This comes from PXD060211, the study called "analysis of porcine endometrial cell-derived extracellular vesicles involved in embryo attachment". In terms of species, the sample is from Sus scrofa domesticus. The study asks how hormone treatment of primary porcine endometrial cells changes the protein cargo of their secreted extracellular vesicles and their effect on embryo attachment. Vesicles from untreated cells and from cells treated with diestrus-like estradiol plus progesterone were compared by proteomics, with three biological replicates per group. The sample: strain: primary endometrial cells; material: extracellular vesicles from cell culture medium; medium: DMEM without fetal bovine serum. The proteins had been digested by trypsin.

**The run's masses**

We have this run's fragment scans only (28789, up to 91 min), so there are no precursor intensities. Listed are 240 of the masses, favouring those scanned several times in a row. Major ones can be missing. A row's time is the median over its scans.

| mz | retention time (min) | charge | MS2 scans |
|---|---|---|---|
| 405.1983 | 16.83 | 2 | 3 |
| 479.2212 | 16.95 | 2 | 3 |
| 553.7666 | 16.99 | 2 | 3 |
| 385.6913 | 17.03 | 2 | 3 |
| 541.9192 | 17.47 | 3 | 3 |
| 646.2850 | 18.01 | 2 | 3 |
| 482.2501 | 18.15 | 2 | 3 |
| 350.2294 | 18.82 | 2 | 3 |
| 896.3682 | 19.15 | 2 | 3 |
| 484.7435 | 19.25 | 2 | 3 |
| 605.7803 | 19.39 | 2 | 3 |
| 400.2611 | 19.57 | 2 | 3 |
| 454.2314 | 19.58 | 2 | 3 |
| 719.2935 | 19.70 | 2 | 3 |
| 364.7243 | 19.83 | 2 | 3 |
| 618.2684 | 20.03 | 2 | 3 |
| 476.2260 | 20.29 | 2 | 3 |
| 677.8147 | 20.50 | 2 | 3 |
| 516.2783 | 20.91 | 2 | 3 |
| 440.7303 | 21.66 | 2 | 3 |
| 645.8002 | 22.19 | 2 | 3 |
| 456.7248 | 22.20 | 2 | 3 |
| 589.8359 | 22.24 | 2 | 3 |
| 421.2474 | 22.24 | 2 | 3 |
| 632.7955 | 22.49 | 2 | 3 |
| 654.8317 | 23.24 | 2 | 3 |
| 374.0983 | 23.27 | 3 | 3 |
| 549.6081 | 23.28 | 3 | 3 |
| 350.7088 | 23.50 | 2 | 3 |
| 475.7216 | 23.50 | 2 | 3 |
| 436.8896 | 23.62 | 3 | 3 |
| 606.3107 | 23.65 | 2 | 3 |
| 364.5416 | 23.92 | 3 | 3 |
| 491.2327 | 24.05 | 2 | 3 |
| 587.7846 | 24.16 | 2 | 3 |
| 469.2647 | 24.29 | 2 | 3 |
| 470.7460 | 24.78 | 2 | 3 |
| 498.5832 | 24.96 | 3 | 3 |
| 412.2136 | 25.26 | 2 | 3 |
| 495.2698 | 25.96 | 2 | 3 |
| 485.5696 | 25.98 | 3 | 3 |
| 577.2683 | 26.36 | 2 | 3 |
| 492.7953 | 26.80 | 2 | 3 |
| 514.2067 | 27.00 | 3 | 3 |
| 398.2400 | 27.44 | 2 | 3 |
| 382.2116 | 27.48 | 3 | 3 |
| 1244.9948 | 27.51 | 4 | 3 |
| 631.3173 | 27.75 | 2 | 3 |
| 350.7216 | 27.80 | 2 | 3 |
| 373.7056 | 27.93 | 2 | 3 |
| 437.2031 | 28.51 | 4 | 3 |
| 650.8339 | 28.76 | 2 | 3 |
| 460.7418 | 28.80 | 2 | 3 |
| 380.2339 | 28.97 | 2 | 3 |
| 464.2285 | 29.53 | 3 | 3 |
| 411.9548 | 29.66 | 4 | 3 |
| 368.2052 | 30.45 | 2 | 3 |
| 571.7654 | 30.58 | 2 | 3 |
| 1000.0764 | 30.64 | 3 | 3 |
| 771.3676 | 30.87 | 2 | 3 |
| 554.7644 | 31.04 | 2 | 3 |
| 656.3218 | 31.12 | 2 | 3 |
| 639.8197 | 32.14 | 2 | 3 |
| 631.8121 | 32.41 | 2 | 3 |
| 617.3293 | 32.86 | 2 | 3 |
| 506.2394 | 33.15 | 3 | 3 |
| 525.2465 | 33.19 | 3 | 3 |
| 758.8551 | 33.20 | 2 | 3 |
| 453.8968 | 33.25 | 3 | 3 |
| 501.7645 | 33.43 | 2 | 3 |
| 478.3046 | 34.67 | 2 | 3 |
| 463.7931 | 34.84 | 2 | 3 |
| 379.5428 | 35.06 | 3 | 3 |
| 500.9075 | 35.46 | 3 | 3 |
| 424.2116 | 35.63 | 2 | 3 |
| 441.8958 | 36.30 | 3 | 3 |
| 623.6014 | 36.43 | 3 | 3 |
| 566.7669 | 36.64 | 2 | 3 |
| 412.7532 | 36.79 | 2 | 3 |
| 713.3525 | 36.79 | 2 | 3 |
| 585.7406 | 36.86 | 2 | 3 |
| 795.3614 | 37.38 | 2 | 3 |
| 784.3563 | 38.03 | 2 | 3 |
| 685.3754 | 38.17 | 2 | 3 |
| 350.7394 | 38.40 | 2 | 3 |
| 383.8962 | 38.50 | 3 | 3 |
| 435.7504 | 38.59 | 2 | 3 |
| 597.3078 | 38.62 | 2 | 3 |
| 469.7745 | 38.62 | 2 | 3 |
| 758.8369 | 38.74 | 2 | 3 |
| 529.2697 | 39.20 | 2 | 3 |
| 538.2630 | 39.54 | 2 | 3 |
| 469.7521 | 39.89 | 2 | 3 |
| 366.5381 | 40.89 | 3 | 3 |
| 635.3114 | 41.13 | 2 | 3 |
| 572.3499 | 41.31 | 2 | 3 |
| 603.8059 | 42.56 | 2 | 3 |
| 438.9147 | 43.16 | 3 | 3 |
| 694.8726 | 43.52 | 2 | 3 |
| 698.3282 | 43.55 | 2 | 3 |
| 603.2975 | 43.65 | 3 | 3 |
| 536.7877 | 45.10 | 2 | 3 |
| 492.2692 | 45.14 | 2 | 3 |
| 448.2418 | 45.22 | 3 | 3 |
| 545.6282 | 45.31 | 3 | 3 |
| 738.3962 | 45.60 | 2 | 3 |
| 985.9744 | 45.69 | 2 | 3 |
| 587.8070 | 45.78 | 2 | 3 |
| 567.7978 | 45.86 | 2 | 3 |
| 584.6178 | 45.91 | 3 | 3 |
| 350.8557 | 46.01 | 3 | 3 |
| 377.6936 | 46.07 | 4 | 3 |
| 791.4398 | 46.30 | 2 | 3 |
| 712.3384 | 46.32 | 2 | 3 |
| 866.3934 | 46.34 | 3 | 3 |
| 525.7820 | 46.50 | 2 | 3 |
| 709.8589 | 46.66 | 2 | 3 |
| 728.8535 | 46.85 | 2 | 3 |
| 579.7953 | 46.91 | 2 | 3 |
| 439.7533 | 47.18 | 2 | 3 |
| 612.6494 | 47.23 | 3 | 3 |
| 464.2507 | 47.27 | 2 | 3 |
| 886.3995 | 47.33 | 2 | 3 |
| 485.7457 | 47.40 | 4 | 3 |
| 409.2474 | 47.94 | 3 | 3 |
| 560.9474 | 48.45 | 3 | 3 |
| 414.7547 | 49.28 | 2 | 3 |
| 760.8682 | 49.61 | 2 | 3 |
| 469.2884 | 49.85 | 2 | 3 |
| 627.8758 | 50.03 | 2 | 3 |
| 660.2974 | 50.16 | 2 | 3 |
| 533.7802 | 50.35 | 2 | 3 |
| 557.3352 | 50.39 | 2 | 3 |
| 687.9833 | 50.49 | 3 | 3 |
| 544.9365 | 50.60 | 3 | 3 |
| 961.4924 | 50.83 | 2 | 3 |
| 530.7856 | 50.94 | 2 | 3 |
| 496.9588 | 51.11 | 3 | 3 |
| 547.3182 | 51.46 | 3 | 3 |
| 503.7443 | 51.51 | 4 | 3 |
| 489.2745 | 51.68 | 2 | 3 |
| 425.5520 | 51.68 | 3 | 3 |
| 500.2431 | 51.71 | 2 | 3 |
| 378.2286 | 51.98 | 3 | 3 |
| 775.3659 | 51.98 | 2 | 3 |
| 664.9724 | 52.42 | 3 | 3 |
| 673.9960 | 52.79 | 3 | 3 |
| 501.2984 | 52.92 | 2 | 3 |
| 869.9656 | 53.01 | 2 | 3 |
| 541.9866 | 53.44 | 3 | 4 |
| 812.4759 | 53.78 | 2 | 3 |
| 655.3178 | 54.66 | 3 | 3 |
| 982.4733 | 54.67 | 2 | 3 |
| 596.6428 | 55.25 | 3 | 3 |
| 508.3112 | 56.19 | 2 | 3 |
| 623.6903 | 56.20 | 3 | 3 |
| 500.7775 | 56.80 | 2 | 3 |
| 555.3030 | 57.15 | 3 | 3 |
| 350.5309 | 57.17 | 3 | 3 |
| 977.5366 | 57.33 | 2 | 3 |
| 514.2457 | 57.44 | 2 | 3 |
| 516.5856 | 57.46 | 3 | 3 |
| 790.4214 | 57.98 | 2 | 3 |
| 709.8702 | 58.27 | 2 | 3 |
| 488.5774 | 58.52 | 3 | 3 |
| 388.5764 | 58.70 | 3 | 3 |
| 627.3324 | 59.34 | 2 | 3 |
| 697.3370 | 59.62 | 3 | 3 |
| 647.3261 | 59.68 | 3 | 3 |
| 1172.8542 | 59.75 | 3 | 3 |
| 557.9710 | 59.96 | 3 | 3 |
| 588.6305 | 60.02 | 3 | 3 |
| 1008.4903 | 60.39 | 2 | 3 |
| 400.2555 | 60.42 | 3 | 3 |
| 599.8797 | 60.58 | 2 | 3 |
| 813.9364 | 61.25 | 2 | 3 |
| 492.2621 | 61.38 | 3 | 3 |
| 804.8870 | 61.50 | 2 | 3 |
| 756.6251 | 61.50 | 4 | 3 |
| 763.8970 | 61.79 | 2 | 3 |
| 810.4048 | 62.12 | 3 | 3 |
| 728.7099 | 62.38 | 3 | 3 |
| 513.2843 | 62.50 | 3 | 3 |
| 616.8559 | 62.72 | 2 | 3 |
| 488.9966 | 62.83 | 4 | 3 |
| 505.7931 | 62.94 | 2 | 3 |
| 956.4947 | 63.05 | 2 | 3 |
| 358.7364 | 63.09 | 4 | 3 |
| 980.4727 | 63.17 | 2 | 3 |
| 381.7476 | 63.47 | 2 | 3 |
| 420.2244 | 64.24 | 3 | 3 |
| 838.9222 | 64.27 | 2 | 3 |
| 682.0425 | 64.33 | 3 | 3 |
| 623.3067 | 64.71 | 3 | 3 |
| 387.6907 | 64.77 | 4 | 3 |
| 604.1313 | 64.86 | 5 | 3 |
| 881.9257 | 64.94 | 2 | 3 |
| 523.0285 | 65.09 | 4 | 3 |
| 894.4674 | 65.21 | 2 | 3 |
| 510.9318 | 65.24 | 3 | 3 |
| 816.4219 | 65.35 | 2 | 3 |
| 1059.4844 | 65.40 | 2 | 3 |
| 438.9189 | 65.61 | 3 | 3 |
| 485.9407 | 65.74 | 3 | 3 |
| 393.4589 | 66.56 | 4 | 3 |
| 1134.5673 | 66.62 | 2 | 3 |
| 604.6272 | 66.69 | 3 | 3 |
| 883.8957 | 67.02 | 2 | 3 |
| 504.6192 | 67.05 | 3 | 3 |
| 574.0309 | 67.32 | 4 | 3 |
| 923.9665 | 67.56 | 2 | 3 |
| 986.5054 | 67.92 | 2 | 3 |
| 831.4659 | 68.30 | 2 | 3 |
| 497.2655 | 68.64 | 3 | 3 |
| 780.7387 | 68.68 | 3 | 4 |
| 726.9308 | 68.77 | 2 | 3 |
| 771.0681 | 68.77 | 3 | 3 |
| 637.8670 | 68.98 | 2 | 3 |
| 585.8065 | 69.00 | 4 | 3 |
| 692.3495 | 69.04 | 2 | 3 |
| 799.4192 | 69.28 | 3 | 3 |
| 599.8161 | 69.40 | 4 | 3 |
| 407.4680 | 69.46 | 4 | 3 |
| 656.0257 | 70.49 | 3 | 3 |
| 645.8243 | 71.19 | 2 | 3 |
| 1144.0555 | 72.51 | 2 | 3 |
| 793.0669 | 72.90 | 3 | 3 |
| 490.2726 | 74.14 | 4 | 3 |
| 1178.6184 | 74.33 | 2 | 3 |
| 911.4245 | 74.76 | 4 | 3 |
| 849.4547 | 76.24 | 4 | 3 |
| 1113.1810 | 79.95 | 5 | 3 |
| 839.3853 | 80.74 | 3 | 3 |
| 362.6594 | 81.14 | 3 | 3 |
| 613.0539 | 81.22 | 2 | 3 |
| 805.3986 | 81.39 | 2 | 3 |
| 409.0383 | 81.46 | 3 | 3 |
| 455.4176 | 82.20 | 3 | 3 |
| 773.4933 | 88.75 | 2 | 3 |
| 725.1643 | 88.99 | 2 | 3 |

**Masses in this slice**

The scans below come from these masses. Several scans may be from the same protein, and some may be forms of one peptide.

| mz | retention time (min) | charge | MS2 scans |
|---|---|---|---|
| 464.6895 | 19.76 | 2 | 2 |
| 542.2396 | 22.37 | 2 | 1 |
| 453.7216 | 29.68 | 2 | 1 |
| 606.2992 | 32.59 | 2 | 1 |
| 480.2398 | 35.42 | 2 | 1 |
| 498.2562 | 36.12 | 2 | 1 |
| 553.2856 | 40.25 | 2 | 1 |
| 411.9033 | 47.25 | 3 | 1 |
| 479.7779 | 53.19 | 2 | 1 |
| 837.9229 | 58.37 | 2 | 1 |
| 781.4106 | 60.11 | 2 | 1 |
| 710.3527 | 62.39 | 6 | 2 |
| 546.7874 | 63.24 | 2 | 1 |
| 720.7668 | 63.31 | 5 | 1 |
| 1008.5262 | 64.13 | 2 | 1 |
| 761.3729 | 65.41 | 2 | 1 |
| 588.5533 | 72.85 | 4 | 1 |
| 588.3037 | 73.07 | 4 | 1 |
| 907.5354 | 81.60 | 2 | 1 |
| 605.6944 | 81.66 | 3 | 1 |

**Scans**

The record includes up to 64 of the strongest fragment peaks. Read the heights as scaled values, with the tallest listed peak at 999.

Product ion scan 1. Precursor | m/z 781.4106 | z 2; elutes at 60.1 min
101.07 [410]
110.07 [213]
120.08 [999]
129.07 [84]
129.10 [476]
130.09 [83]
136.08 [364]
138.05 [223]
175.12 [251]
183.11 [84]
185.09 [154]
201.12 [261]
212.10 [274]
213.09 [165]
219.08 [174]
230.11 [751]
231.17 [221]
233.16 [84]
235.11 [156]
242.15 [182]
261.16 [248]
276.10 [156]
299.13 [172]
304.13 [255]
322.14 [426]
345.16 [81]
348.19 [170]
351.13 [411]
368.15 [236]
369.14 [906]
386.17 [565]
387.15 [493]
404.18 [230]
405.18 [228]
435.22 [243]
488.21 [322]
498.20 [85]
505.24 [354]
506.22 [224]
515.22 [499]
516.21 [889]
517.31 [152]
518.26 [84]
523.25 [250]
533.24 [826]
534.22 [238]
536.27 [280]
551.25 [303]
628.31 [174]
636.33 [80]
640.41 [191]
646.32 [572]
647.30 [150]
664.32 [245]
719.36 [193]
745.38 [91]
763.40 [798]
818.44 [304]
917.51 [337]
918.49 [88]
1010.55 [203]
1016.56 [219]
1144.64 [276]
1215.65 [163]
Candidate peptides:
  AM[+15.9949]GAAQVVVSDLSAAR (0.90)
Annotated peaks: 101.07 (imm(Q)) | 917.51 (y9) | 818.44 (y8) | 1144.64 (y11) | 212.10 (b3-CH4SO) | 175.12 (y1) | 1016.56 (y10) | 719.36 (y7) | 219.08 (b2) | 1215.65 (y12) | 276.10 (b3) | 517.31 (y5)

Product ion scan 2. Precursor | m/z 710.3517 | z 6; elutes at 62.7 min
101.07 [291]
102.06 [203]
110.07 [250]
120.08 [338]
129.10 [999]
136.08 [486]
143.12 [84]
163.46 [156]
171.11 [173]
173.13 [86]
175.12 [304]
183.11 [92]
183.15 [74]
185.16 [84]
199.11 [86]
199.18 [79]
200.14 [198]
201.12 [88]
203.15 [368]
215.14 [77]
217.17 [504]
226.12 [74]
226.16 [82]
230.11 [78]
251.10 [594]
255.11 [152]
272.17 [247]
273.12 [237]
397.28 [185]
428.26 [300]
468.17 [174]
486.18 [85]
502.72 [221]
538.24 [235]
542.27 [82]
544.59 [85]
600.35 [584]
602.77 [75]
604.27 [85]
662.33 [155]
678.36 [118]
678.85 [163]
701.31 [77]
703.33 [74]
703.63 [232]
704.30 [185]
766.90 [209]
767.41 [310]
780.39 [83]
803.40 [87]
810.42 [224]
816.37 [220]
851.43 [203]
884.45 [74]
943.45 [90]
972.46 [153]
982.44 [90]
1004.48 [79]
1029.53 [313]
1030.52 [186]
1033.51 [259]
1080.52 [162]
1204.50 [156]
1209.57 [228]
Candidate peptides: no reliable match

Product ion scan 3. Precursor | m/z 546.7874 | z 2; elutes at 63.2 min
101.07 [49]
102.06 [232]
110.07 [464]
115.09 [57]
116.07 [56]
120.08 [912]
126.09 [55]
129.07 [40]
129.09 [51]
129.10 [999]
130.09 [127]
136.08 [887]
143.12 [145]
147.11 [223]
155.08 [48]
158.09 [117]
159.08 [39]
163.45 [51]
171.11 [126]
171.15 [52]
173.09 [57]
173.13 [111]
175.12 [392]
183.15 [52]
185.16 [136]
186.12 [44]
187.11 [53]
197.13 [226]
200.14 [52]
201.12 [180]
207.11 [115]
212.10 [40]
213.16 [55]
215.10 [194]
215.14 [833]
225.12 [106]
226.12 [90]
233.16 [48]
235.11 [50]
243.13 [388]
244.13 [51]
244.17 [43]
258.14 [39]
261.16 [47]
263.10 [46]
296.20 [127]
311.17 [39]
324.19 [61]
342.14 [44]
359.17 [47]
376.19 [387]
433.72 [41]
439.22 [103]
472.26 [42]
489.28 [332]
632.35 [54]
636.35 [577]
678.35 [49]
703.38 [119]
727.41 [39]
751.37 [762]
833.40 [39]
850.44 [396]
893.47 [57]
Candidate peptides:
  ELVDFISNR (0.99)
Annotated peaks: 120.08 (imm(F)) | 215.14 (a2) | 751.37 (y6) | 636.35 (y5) | 850.44 (y7) | 175.12 (y1) | 243.13 (b2) | 376.19 (y3) | 489.28 (y4) | 102.06 (a1) | 201.12 (int(IS)) | 185.16 (int(LV-CO)) | 158.09 (y1-NH3) | 173.13 (int(IS-CO)) | 225.12 (b2-H2O) | 439.22 (b4-H2O) | 324.19 (b3-H2O) | 213.16 (int(LV)) | 235.11 (int(DF-CO)) | 233.16 (int(FI-CO)) | 359.17 (y3-NH3) | 261.16 (int(FI)) | 263.10 (int(DF))

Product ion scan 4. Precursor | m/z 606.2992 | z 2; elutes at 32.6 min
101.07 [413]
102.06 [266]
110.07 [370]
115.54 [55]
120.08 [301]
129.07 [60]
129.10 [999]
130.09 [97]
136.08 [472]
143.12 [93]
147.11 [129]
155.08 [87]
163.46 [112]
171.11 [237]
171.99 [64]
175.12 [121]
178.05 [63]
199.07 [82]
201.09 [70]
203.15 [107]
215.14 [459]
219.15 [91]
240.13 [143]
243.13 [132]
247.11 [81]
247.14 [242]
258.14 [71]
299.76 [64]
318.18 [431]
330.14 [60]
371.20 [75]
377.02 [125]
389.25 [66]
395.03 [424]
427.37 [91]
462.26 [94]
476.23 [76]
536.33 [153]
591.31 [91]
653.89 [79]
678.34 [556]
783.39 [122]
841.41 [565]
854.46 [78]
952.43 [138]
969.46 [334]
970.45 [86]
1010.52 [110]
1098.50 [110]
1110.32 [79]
Candidate peptides:
  LEQYSESISR (0.99)
Annotated peaks: 841.41 (y7) | 678.34 (y6) | 136.08 (imm(Y)) | 215.14 (a2) | 101.07 (imm(Q)) | 969.46 (y8) | 102.06 (imm(E)) | 952.43 (y8-NH3) | 243.13 (b2) | 175.12 (y1) | 1098.50 (y9) | 462.26 (y4) | 591.31 (y5) | 476.23 (y8-H2O²⁺) | 371.20 (b3)

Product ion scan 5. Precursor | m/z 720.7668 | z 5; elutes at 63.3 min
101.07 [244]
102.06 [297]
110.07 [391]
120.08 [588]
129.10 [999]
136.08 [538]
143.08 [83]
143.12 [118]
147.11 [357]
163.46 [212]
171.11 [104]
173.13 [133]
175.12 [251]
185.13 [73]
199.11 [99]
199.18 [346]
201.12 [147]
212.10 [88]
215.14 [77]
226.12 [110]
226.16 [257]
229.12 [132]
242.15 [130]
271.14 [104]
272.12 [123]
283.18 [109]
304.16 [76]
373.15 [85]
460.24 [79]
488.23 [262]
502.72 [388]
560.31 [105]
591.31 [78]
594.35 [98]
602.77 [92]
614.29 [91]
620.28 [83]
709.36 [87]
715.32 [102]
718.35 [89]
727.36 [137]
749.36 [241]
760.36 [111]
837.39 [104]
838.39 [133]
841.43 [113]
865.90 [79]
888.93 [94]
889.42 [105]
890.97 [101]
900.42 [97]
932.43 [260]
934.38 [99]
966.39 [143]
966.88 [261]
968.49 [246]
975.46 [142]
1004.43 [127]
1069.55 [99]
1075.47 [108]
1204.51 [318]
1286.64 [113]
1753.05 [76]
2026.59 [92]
Candidate peptides:
  AHVHVSEEDAEPAGM[+15.9949]LQVLGPKPTLPEGTEDTVK picked at isotope +2 (0.85)
Annotated peaks: 129.10 (y1-H2O) | 110.07 (imm(H)) | 502.72 (b9²⁺) | 147.11 (y1) | 1204.51 (b11) | 102.06 (imm(E)) | 488.23 (y9²⁺) | 101.07 (imm(Q)) | 749.36 (y7) | 975.46 (y9) | 1004.43 (b9) | 1286.64 (y12) | 226.12 (int(PAG)) | 283.18 (int(GPK)) | 1075.47 (b10) | 889.42 (b8) | 715.32 (b14²⁺) | 890.97 (y17²⁺) | 602.77 (b11²⁺) | 614.29 (int(PAGM[+15.9949]LQ)) | 373.15 (int(PAGM[+15.9949]))

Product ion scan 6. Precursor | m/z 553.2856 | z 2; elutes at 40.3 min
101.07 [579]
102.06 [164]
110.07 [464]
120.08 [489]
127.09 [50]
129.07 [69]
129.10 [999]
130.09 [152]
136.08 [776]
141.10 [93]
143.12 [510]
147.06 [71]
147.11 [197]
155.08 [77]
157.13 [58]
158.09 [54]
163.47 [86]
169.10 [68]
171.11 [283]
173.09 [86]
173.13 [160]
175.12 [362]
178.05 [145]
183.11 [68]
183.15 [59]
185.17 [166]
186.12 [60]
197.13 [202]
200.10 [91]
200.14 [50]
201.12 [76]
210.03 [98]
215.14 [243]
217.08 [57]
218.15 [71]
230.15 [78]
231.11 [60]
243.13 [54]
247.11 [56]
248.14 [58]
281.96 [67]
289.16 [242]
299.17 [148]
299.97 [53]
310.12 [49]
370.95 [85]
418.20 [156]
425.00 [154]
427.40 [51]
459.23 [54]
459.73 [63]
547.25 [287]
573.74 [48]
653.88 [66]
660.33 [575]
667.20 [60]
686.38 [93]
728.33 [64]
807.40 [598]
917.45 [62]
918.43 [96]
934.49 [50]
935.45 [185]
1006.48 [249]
Candidate peptides:
  VAQFLEENR (0.99)
Annotated peaks: 807.40 (y6) | 101.07 (imm(Q)) | 660.33 (y5) | 143.12 (a2) | 120.08 (imm(F)) | 175.12 (y1) | 547.25 (y4) | 171.11 (b2) | 1006.48 (y8) | 289.16 (y2) | 935.45 (y7) | 102.06 (imm(E)) | 418.20 (y3) | 299.17 (b3) | 918.43 (y7-NH3) | 459.73 (y7-H2O²⁺+i) | 917.45 (y7-H2O) | 459.23 (y7-H2O²⁺) | 158.09 (y1-NH3)

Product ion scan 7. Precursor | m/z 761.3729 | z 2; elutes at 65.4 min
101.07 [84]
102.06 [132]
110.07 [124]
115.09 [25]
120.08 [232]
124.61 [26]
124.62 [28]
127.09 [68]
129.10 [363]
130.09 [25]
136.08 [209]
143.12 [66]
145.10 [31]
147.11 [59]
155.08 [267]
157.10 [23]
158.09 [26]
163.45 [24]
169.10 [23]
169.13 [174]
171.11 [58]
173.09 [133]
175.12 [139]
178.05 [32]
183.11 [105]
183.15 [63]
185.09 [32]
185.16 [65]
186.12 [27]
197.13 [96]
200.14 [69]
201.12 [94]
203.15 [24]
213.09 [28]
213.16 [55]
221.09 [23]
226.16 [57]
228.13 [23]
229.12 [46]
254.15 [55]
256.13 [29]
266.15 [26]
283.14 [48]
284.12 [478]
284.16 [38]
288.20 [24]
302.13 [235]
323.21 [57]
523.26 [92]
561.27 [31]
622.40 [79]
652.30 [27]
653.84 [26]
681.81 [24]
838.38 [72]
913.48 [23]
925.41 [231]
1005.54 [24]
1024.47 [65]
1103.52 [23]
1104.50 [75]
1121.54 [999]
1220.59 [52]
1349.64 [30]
Candidate peptides:
  ATEVPVSWESFNR (0.99)
Annotated peaks: 1121.54 (y9) | 284.12 (b3-H2O) | 155.08 (b2-H2O) | 302.13 (b3) | 120.08 (imm(F)) | 925.41 (y7) | 169.13 (int(VP-CO)) | 175.12 (y1) | 173.09 (b2) | 102.06 (imm(E)) | 197.13 (int(VP)) | 201.12 (int(EV-CO)) | 523.26 (y4) | 1104.50 (y9-NH3) | 838.38 (y6) | 1024.47 (y8) | 1220.59 (y10) | 229.12 (int(EV)) | 561.27 (y9²⁺) | 145.10 (a2) | 1349.64 (y11) | 652.30 (y5) | 158.09 (y1-NH3) | 1103.52 (y9-H2O)

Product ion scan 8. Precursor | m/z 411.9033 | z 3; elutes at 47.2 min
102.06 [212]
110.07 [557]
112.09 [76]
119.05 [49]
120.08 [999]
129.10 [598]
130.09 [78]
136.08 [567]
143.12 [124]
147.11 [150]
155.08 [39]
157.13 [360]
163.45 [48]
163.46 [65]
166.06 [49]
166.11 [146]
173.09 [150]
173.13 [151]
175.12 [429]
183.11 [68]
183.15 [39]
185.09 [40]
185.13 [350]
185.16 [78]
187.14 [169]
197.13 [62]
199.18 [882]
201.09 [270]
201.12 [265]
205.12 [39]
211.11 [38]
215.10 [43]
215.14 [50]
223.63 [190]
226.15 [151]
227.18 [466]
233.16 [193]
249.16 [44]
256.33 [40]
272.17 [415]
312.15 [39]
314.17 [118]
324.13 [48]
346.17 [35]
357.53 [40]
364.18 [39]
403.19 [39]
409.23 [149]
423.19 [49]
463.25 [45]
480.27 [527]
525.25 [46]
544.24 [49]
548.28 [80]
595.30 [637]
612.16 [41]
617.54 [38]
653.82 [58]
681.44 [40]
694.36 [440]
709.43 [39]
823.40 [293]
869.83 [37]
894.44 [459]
Candidate peptides:
  ILLAEVDAHPR (0.99)
Annotated peaks: 199.18 (a2) | 595.30 (y5) | 110.07 (imm(H)) | 480.27 (y4) | 227.18 (b2) | 894.44 (y8) | 694.36 (y6) | 175.12 (y1) | 272.17 (y2) | 157.13 (int(LA-CO)) | 185.13 (int(LA)) | 823.40 (y7) | 201.09 (int(AE)) | 102.06 (imm(E)) | 173.09 (int(AE-CO)) | 409.23 (y3) | 314.17 (int(LAE)) | 112.09 (imm(R-NH3)) | 423.19 (int(VDAH)) | 324.13 (int(DAH)) | 463.25 (y4-NH3) | 215.10 (int(VD)) | 205.12 (y3²⁺)

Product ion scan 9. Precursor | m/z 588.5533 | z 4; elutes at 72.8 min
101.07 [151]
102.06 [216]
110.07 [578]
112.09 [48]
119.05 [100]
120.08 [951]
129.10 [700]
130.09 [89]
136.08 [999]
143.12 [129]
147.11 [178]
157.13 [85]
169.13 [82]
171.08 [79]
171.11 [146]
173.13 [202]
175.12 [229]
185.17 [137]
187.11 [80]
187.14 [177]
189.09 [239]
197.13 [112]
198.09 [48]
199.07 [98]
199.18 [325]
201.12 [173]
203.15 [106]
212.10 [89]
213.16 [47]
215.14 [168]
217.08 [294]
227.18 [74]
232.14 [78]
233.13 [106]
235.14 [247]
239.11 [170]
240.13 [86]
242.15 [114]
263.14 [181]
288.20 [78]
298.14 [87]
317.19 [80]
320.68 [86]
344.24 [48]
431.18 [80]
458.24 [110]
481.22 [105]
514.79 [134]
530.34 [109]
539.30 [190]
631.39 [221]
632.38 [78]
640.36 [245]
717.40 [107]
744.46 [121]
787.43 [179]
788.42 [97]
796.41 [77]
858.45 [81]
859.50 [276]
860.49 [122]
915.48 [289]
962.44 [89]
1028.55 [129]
Candidate peptides:
  M[+15.9949]LAKEENEVYVLGAFTGLHGR picked at isotope +1 (0.90)
Annotated peaks: 136.08 (imm(Y)) | 120.08 (imm(F)) | 110.07 (imm(H)) | 915.48 (y9) | 640.36 (y6) | 175.12 (y1) | 102.06 (imm(E)) | 539.30 (y5) | 787.43 (y7) | 514.79 (y10²⁺) | 1028.55 (y10) | 242.15 (int(LGA)) | 197.13 (b2-CH4SO) | 458.24 (y9²⁺) | 233.13 (a2) | 481.22 (b8²⁺) | 320.68 (y6²⁺) | 858.45 (y8) | 232.14 (y2) | 112.09 (imm(R-NH3))

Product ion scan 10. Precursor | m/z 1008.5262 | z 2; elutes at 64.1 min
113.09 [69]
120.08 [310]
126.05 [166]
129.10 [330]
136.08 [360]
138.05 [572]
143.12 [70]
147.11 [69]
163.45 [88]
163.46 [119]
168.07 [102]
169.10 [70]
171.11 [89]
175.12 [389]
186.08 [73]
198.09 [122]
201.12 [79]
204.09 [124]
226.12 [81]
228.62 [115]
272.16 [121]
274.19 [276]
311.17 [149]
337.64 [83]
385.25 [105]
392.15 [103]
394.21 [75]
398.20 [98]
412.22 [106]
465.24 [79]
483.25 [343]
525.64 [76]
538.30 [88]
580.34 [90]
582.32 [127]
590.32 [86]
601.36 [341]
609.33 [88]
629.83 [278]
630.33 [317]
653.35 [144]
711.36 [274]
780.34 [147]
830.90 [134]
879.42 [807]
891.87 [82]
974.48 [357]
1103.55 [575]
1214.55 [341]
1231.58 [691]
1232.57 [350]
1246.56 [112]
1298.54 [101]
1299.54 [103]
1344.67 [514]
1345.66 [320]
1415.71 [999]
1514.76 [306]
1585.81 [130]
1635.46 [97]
Candidate peptides:
  GTGLTAVAIQEGNSDVVEVR picked at isotope +1 (0.99)
Annotated peaks: 1415.71 (y13) | 1231.58 (y11) | 1103.55 (y10) | 1344.67 (y12) | 175.12 (y1) | 974.48 (y9) | 483.25 (b6-H2O) | 1214.55 (y11-NH3) | 601.36 (y5) | 1514.76 (y14) | 274.19 (y2) | 311.17 (b4-H2O) | 653.35 (b8-H2O) | 1585.81 (y15) | 582.32 (b7-H2O) | 198.09 (b3-H2O) | 272.16 (int(TGL)) | 412.22 (b5-H2O) | 171.11 (int(GL)) | 143.12 (int(GL-CO))

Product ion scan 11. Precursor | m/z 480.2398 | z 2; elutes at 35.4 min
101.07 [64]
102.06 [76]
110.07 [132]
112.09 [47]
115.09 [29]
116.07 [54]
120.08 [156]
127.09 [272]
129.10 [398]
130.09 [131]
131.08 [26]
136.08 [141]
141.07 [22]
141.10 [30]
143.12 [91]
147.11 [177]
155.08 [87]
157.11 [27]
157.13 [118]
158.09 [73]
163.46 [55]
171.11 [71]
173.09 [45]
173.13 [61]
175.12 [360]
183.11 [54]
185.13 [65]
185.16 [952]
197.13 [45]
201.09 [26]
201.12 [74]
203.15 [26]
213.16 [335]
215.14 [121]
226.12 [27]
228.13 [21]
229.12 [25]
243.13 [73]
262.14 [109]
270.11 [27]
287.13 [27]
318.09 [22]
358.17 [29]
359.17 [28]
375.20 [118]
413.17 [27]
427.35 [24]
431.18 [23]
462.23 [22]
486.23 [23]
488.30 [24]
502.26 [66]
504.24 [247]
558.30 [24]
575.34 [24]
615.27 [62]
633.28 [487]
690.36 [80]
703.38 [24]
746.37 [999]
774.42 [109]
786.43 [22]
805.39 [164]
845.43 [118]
Candidate peptides:
  GPDDSILDK (0.90)
Annotated peaks: 129.10 (y1-H2O) | 127.09 (a2) | 147.11 (y1) | 805.39 (y7) | 130.09 (y1-NH3) | 262.14 (y2) | 155.08 (b2) | 690.36 (y6) | 270.11 (b3) | 488.30 (y4) | 575.34 (y5)

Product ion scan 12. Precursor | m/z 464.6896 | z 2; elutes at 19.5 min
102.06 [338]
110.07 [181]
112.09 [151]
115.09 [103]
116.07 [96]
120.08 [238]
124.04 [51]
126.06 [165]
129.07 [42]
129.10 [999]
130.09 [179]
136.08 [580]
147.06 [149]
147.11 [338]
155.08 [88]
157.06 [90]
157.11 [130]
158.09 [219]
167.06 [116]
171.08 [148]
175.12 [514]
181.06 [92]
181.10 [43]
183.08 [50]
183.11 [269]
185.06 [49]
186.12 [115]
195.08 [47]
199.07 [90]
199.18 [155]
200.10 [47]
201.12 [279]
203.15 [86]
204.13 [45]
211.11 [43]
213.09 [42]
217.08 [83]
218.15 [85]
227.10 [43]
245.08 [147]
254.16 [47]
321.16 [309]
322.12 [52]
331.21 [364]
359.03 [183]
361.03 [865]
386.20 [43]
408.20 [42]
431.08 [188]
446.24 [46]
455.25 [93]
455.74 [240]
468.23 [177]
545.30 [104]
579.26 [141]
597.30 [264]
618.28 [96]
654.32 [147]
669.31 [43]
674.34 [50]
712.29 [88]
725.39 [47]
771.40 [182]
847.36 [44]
Candidate peptides:
  ESDEFC[+71.0371]K (0.90)
Annotated peaks: 129.10 (y1-H2O) | 102.06 (a1) | 147.11 (y1) | 321.16 (y2) | 120.08 (imm(F)) | 130.09 (y1-NH3) | 468.23 (y3) | 579.26 (y4-H2O) | 199.07 (b2-H2O) | 712.29 (y5) | 217.08 (b2)

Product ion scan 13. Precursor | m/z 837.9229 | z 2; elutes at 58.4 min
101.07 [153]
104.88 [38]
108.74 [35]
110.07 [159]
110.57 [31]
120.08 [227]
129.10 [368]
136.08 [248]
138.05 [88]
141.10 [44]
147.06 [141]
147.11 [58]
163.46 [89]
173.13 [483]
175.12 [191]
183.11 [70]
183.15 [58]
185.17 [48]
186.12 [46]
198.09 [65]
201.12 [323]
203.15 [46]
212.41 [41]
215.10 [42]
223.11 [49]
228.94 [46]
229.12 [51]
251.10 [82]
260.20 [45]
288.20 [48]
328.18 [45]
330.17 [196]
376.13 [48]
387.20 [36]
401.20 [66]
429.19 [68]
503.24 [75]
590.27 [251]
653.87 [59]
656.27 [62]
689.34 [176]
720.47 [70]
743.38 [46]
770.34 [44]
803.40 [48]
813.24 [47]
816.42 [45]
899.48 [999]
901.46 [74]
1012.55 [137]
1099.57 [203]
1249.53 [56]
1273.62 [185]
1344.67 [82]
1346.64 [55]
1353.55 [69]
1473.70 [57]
Candidate peptides:
  TVEAC[+71.0371]SLPIVSGPC[+71.0371]R picked at isotope +1 (0.90)
Annotated peaks: 899.48 (y8) | 173.13 (a2) | 201.12 (b2) | 590.27 (y5) | 1099.57 (y10) | 330.17 (b3) | 175.12 (y1) | 1273.62 (y11) | 689.34 (y6) | 1012.55 (y9) | 1344.67 (y12) | 503.24 (y4) | 183.11 (b2-H2O) | 429.19 (y3-NH3) | 401.20 (b4) | 1473.70 (y13)

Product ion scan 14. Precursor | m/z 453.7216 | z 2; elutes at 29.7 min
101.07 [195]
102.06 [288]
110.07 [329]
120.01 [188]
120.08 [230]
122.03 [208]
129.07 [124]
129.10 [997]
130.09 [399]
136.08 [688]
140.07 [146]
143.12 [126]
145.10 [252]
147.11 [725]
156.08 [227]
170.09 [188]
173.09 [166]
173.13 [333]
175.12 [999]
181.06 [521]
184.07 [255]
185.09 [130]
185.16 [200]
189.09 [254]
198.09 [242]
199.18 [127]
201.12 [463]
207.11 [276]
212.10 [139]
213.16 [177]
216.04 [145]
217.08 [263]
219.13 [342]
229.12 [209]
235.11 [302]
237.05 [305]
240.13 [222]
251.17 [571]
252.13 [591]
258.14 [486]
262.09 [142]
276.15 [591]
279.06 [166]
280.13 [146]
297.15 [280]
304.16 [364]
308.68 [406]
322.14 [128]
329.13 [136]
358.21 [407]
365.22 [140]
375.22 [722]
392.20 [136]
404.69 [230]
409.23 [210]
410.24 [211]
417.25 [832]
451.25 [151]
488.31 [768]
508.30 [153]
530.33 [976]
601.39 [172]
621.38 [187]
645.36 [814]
Candidate peptides:
  NM[+15.9949]DILER (0.85)
Annotated peaks: 175.12 (y1) | 530.33 (y4) | 417.25 (y3) | 645.36 (y5) | 304.16 (y2) | 102.06 (imm(E)) | 198.09 (b2-CH4SO) | 262.09 (b2)

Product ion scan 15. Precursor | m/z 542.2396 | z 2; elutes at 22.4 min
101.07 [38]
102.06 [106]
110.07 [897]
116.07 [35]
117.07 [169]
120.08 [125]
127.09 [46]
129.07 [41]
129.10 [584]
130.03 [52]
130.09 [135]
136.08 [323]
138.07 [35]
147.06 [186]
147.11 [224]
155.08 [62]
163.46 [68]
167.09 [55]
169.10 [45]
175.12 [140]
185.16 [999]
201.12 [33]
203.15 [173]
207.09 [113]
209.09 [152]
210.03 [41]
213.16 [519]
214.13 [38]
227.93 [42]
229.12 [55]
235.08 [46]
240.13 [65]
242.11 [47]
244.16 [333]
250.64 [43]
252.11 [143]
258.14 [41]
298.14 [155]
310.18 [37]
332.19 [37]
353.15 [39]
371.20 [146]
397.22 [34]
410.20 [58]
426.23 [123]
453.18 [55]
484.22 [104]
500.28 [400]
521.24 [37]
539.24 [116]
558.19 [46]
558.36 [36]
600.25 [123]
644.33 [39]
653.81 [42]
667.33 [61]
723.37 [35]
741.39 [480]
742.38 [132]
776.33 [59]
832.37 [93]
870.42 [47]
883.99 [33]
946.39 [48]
Candidate peptides:
  HNSNFC[+71.0371]YK (0.90)
Annotated peaks: 110.07 (imm(H)) | 129.10 (y1-H2O) | 136.08 (imm(Y)) | 147.11 (y1) | 252.11 (b2) | 130.09 (y1-NH3) | 120.08 (imm(F)) | 600.25 (b5) | 484.22 (y3) | 832.37 (y6) | 453.18 (b4) | 235.08 (b2-NH3) | 310.18 (y2)

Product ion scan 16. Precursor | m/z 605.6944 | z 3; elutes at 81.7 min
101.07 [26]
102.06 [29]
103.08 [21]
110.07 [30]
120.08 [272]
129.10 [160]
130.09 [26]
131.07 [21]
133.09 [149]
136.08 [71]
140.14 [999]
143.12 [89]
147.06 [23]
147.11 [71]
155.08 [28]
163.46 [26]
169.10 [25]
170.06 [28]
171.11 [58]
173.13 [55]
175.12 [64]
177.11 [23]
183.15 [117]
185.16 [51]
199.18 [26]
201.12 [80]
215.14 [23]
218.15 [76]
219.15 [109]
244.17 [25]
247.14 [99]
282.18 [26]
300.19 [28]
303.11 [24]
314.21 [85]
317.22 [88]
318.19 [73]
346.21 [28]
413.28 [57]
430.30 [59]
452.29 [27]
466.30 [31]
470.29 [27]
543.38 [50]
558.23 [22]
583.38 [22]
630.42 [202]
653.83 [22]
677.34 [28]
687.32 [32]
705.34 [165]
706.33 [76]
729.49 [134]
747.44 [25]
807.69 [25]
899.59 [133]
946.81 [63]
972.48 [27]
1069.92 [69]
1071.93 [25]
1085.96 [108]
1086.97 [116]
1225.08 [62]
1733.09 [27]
Candidate peptides:
  VFVC[+71.0371]GAGPIGLVSLLVAK picked at isotope +1 (0.90)
Annotated peaks: 120.08 (imm(F)) | 630.42 (y6) | 705.34 (b7) | 129.10 (y1-H2O) | 729.49 (y7) | 899.59 (y9) | 219.15 (a2) | 247.14 (b2) | 317.22 (y3) | 314.21 (int(SLL)) | 201.12 (y2-NH3) | 218.15 (y2) | 147.11 (y1) | 430.30 (y4) | 413.28 (y4-NH3) | 543.38 (y5) | 687.32 (b7-H2O) | 300.19 (y3-NH3) | 346.21 (b3) | 130.09 (y1-NH3) | 303.11 (int(C[+71.0371]GA))

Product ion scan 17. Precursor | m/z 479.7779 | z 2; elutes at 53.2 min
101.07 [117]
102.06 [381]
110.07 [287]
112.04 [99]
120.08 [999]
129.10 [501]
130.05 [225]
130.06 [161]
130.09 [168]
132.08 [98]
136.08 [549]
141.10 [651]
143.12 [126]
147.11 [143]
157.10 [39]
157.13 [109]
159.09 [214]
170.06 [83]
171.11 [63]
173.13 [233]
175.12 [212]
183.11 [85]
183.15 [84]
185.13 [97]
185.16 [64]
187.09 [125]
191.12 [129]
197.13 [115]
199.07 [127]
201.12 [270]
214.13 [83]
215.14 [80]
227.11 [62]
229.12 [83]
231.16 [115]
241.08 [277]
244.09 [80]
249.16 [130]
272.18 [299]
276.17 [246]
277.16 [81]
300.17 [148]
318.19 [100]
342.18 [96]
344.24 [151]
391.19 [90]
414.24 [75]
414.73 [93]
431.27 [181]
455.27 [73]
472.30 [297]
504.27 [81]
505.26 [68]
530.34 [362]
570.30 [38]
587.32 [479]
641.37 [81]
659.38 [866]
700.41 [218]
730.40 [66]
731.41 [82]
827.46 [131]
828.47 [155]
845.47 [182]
Candidate peptides:
  LWERNIK (0.95)
Annotated peaks: 659.38 (y5) | 129.10 (y1-H2O) | 102.06 (imm(E)) | 530.34 (y4) | 272.18 (a2) | 159.09 (imm(W)) | 845.47 (y6) | 130.09 (y1-NH3) | 300.17 (b2) | 147.11 (y1) | 827.46 (y6-H2O) | 641.37 (y5-H2O)

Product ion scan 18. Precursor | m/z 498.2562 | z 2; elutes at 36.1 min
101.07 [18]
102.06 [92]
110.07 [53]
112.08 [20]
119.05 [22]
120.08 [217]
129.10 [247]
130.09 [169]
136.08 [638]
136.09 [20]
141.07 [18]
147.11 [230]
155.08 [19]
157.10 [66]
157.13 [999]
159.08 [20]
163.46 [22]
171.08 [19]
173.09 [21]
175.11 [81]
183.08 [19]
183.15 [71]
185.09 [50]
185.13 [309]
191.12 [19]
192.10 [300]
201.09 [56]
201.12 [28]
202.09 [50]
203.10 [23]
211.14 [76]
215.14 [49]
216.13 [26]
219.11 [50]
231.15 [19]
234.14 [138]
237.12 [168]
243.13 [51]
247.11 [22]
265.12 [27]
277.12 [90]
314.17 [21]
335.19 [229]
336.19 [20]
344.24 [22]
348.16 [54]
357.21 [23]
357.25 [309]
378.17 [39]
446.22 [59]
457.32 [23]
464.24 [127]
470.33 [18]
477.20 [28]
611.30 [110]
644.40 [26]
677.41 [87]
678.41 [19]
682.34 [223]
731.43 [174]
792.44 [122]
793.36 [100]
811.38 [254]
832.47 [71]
Candidate peptides:
  ALEAFETSK (0.99)
Annotated peaks: 157.13 (a2) | 185.13 (b2) | 811.38 (y7) | 129.10 (y1-H2O) | 147.11 (y1) | 335.19 (y3) | 682.34 (y6) | 120.08 (imm(F)) | 130.09 (y1-NH3) | 234.14 (y2) | 464.24 (y4) | 611.30 (y5) | 102.06 (imm(E)) | 277.12 (int(FE)) | 446.22 (y4-H2O) | 201.09 (int(EA)) | 348.16 (int(EAF)) | 243.13 (int(LE)) | 219.11 (int(AF)) | 215.14 (int(LE-CO)) | 378.17 (int(FET)) | 477.20 (int(EAFE)) | 216.13 (y2-H2O) | 173.09 (int(EA-CO)) | 314.17 (b3) | 191.12 (int(AF-CO)) | 183.08 (int(EA-H2O))

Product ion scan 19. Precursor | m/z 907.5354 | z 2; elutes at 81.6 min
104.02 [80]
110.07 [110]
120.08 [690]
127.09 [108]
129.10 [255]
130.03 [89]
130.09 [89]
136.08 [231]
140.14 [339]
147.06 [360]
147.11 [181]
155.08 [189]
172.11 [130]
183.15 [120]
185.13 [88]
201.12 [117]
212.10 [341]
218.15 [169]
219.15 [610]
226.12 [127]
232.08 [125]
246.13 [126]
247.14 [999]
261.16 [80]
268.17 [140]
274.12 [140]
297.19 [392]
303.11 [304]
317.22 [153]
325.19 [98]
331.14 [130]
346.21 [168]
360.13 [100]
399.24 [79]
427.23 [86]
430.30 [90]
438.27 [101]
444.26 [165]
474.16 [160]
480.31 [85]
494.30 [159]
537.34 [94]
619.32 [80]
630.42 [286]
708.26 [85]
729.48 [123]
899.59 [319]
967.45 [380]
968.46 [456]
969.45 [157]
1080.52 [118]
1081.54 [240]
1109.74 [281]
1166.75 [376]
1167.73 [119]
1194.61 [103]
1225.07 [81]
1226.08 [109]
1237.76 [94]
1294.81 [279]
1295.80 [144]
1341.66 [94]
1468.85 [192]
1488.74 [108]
Candidate peptides:
  VFVC[+71.0371]GAGPIGLVSLLVAK (0.90)
Annotated peaks: 247.14 (b2) | 120.08 (imm(F)) | 219.15 (a2) | 1166.75 (y12) | 899.59 (y9) | 303.11 (int(C[+71.0371]GA)) | 630.42 (y6) | 1109.74 (y11) | 1294.81 (y14) | 129.10 (y1-H2O) | 1468.85 (y15) | 155.08 (int(GP)) | 147.11 (y1) | 218.15 (y2) | 346.21 (b3) | 317.22 (y3) | 268.17 (int(GPI)) | 274.12 (int(VC[+71.0371])) | 331.14 (int(VC[+71.0371]G)) | 226.12 (int(AGP)) | 246.13 (int(VC[+71.0371]-CO)) | 232.08 (int(C[+71.0371]G)) | 729.48 (y7) | 201.12 (y2-NH3) | 127.09 (int(GP-CO)) | 360.13 (int(C[+71.0371]GAG)) | 325.19 (int(GPIG)) | 430.30 (y4) | 130.09 (y1-NH3) | 480.31 (int(PIGLV))

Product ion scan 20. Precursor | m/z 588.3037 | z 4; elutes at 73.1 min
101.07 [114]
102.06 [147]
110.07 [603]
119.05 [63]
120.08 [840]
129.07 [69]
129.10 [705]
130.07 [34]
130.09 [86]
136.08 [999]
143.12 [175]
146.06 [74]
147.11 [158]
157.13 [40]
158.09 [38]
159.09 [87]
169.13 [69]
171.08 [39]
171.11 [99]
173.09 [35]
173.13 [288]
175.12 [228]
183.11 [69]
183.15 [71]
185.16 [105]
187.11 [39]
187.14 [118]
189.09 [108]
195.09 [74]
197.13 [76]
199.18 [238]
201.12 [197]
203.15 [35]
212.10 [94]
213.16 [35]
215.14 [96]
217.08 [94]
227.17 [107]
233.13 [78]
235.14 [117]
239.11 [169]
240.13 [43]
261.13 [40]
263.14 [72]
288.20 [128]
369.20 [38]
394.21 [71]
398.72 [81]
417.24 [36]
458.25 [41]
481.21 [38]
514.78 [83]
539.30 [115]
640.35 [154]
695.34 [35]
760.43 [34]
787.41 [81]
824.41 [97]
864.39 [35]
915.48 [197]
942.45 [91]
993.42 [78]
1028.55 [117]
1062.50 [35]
Candidate peptides:
  M[+15.9949]LAKEENEVYVLGAFTGLHGR (0.90)
Annotated peaks: 136.08 (imm(Y)) | 120.08 (imm(F)) | 110.07 (imm(H)) | 175.12 (y1) | 915.48 (y9) | 143.12 (int(LG-CO)) | 640.35 (y6) | 102.06 (imm(E)) | 1028.55 (y10) | 539.30 (y5) | 101.07 (int(GA-CO)) | 185.16 (int(VL-CO)) | 171.11 (int(LG)) | 514.78 (y10²⁺) | 787.41 (y7) | 233.13 (a2) | 197.13 (b2-CH4SO) | 195.09 (int(HG)) | 263.14 (y7³⁺) | 394.21 (y7²⁺) | 129.07 (int(GA)) | 458.25 (y9²⁺) | 261.13 (b2) | 369.20 (y3) | 481.21 (b8²⁺) | 158.09 (y1-NH3) | 213.16 (int(VL))

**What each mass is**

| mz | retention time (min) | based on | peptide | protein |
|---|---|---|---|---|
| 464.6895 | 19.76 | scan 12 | ESDEFC[+71.0371]K | Sorbitol dehydrogenase (A0A480UJV9) |
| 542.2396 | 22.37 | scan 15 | HNSNFC[+71.0371]YK | Sorbitol dehydrogenase (A0A480UJV9) |
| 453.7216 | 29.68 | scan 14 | NM[+15.9949]DILER | VNN2 |
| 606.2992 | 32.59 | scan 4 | LEQYSESISR | single-stranded DNA cytosine deaminase (A0A8D1IQ49) |
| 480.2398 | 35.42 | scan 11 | GPDDSILDK | single-stranded DNA cytosine deaminase (A0A8D1IQ49) |
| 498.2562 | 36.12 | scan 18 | ALEAFETSK | Sorbitol dehydrogenase (A0A480UJV9) |
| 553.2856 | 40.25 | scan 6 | VAQFLEENR | single-stranded DNA cytosine deaminase (A0A8D1IQ49) |
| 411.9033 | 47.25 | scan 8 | ILLAEVDAHPR | VNN2 |
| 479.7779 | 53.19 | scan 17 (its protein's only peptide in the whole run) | LWERNIK | PEST proteolytic signal-containing nuclear protein (A0A4X1UXB1) (rests on one peptide) |
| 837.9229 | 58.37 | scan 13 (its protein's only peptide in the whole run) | TVEAC[+71.0371]SLPIVSGPC[+71.0371]R picked at isotope +1 | AMBP (rests on one peptide) |
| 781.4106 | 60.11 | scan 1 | AM[+15.9949]GAAQVVVSDLSAAR | Sorbitol dehydrogenase (A0A480UJV9) |
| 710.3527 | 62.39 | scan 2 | not assigned | - |
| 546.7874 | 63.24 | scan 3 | ELVDFISNR | single-stranded DNA cytosine deaminase (A0A8D1IQ49) |
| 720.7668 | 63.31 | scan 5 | AHVHVSEEDAEPAGM[+15.9949]LQVLGPKPTLPEGTEDTVK picked at isotope +2 | GSN |
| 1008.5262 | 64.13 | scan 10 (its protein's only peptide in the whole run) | GTGLTAVAIQEGNSDVVEVR picked at isotope +1 | SUSD2 (rests on one peptide) |
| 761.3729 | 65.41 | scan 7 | ATEVPVSWESFNR | GSN |
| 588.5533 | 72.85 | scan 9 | M[+15.9949]LAKEENEVYVLGAFTGLHGR picked at isotope +1 | VNN2 |
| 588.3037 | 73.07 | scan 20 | M[+15.9949]LAKEENEVYVLGAFTGLHGR | VNN2 |
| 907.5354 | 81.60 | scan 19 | VFVC[+71.0371]GAGPIGLVSLLVAK | Sorbitol dehydrogenase (A0A480UJV9) |
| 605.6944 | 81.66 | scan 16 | VFVC[+71.0371]GAGPIGLVSLLVAK picked at isotope +1 | Sorbitol dehydrogenase (A0A480UJV9) |

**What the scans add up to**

- Scans 1, 12, 15, 16, 18 and 19: 5 peptides of Sorbitol dehydrogenase (A0A480UJV9). These scans cover residues 100-106, 134-141, 175-208 and 330-338 of its 356 residues.
- Scans 3, 4, 6 and 11: 4 peptides of single-stranded DNA cytosine deaminase (A0A8D1IQ49). These scans cover residues 170-178, 294-302, 349-357 and 420-429 of its 571 residues.
- Scans 5 and 7: 2 peptides of Gelsolin (GSN, P20305). These scans cover residues 190-202 and 246-279 of its 772 residues.
- Scans 8, 9, 14 and 20: 3 peptides of CN hydrolase domain-containing protein (VNN2, A0A4X1V8P2). These scans cover residues 57-63, 299-309 and 373-393 of its 521 residues.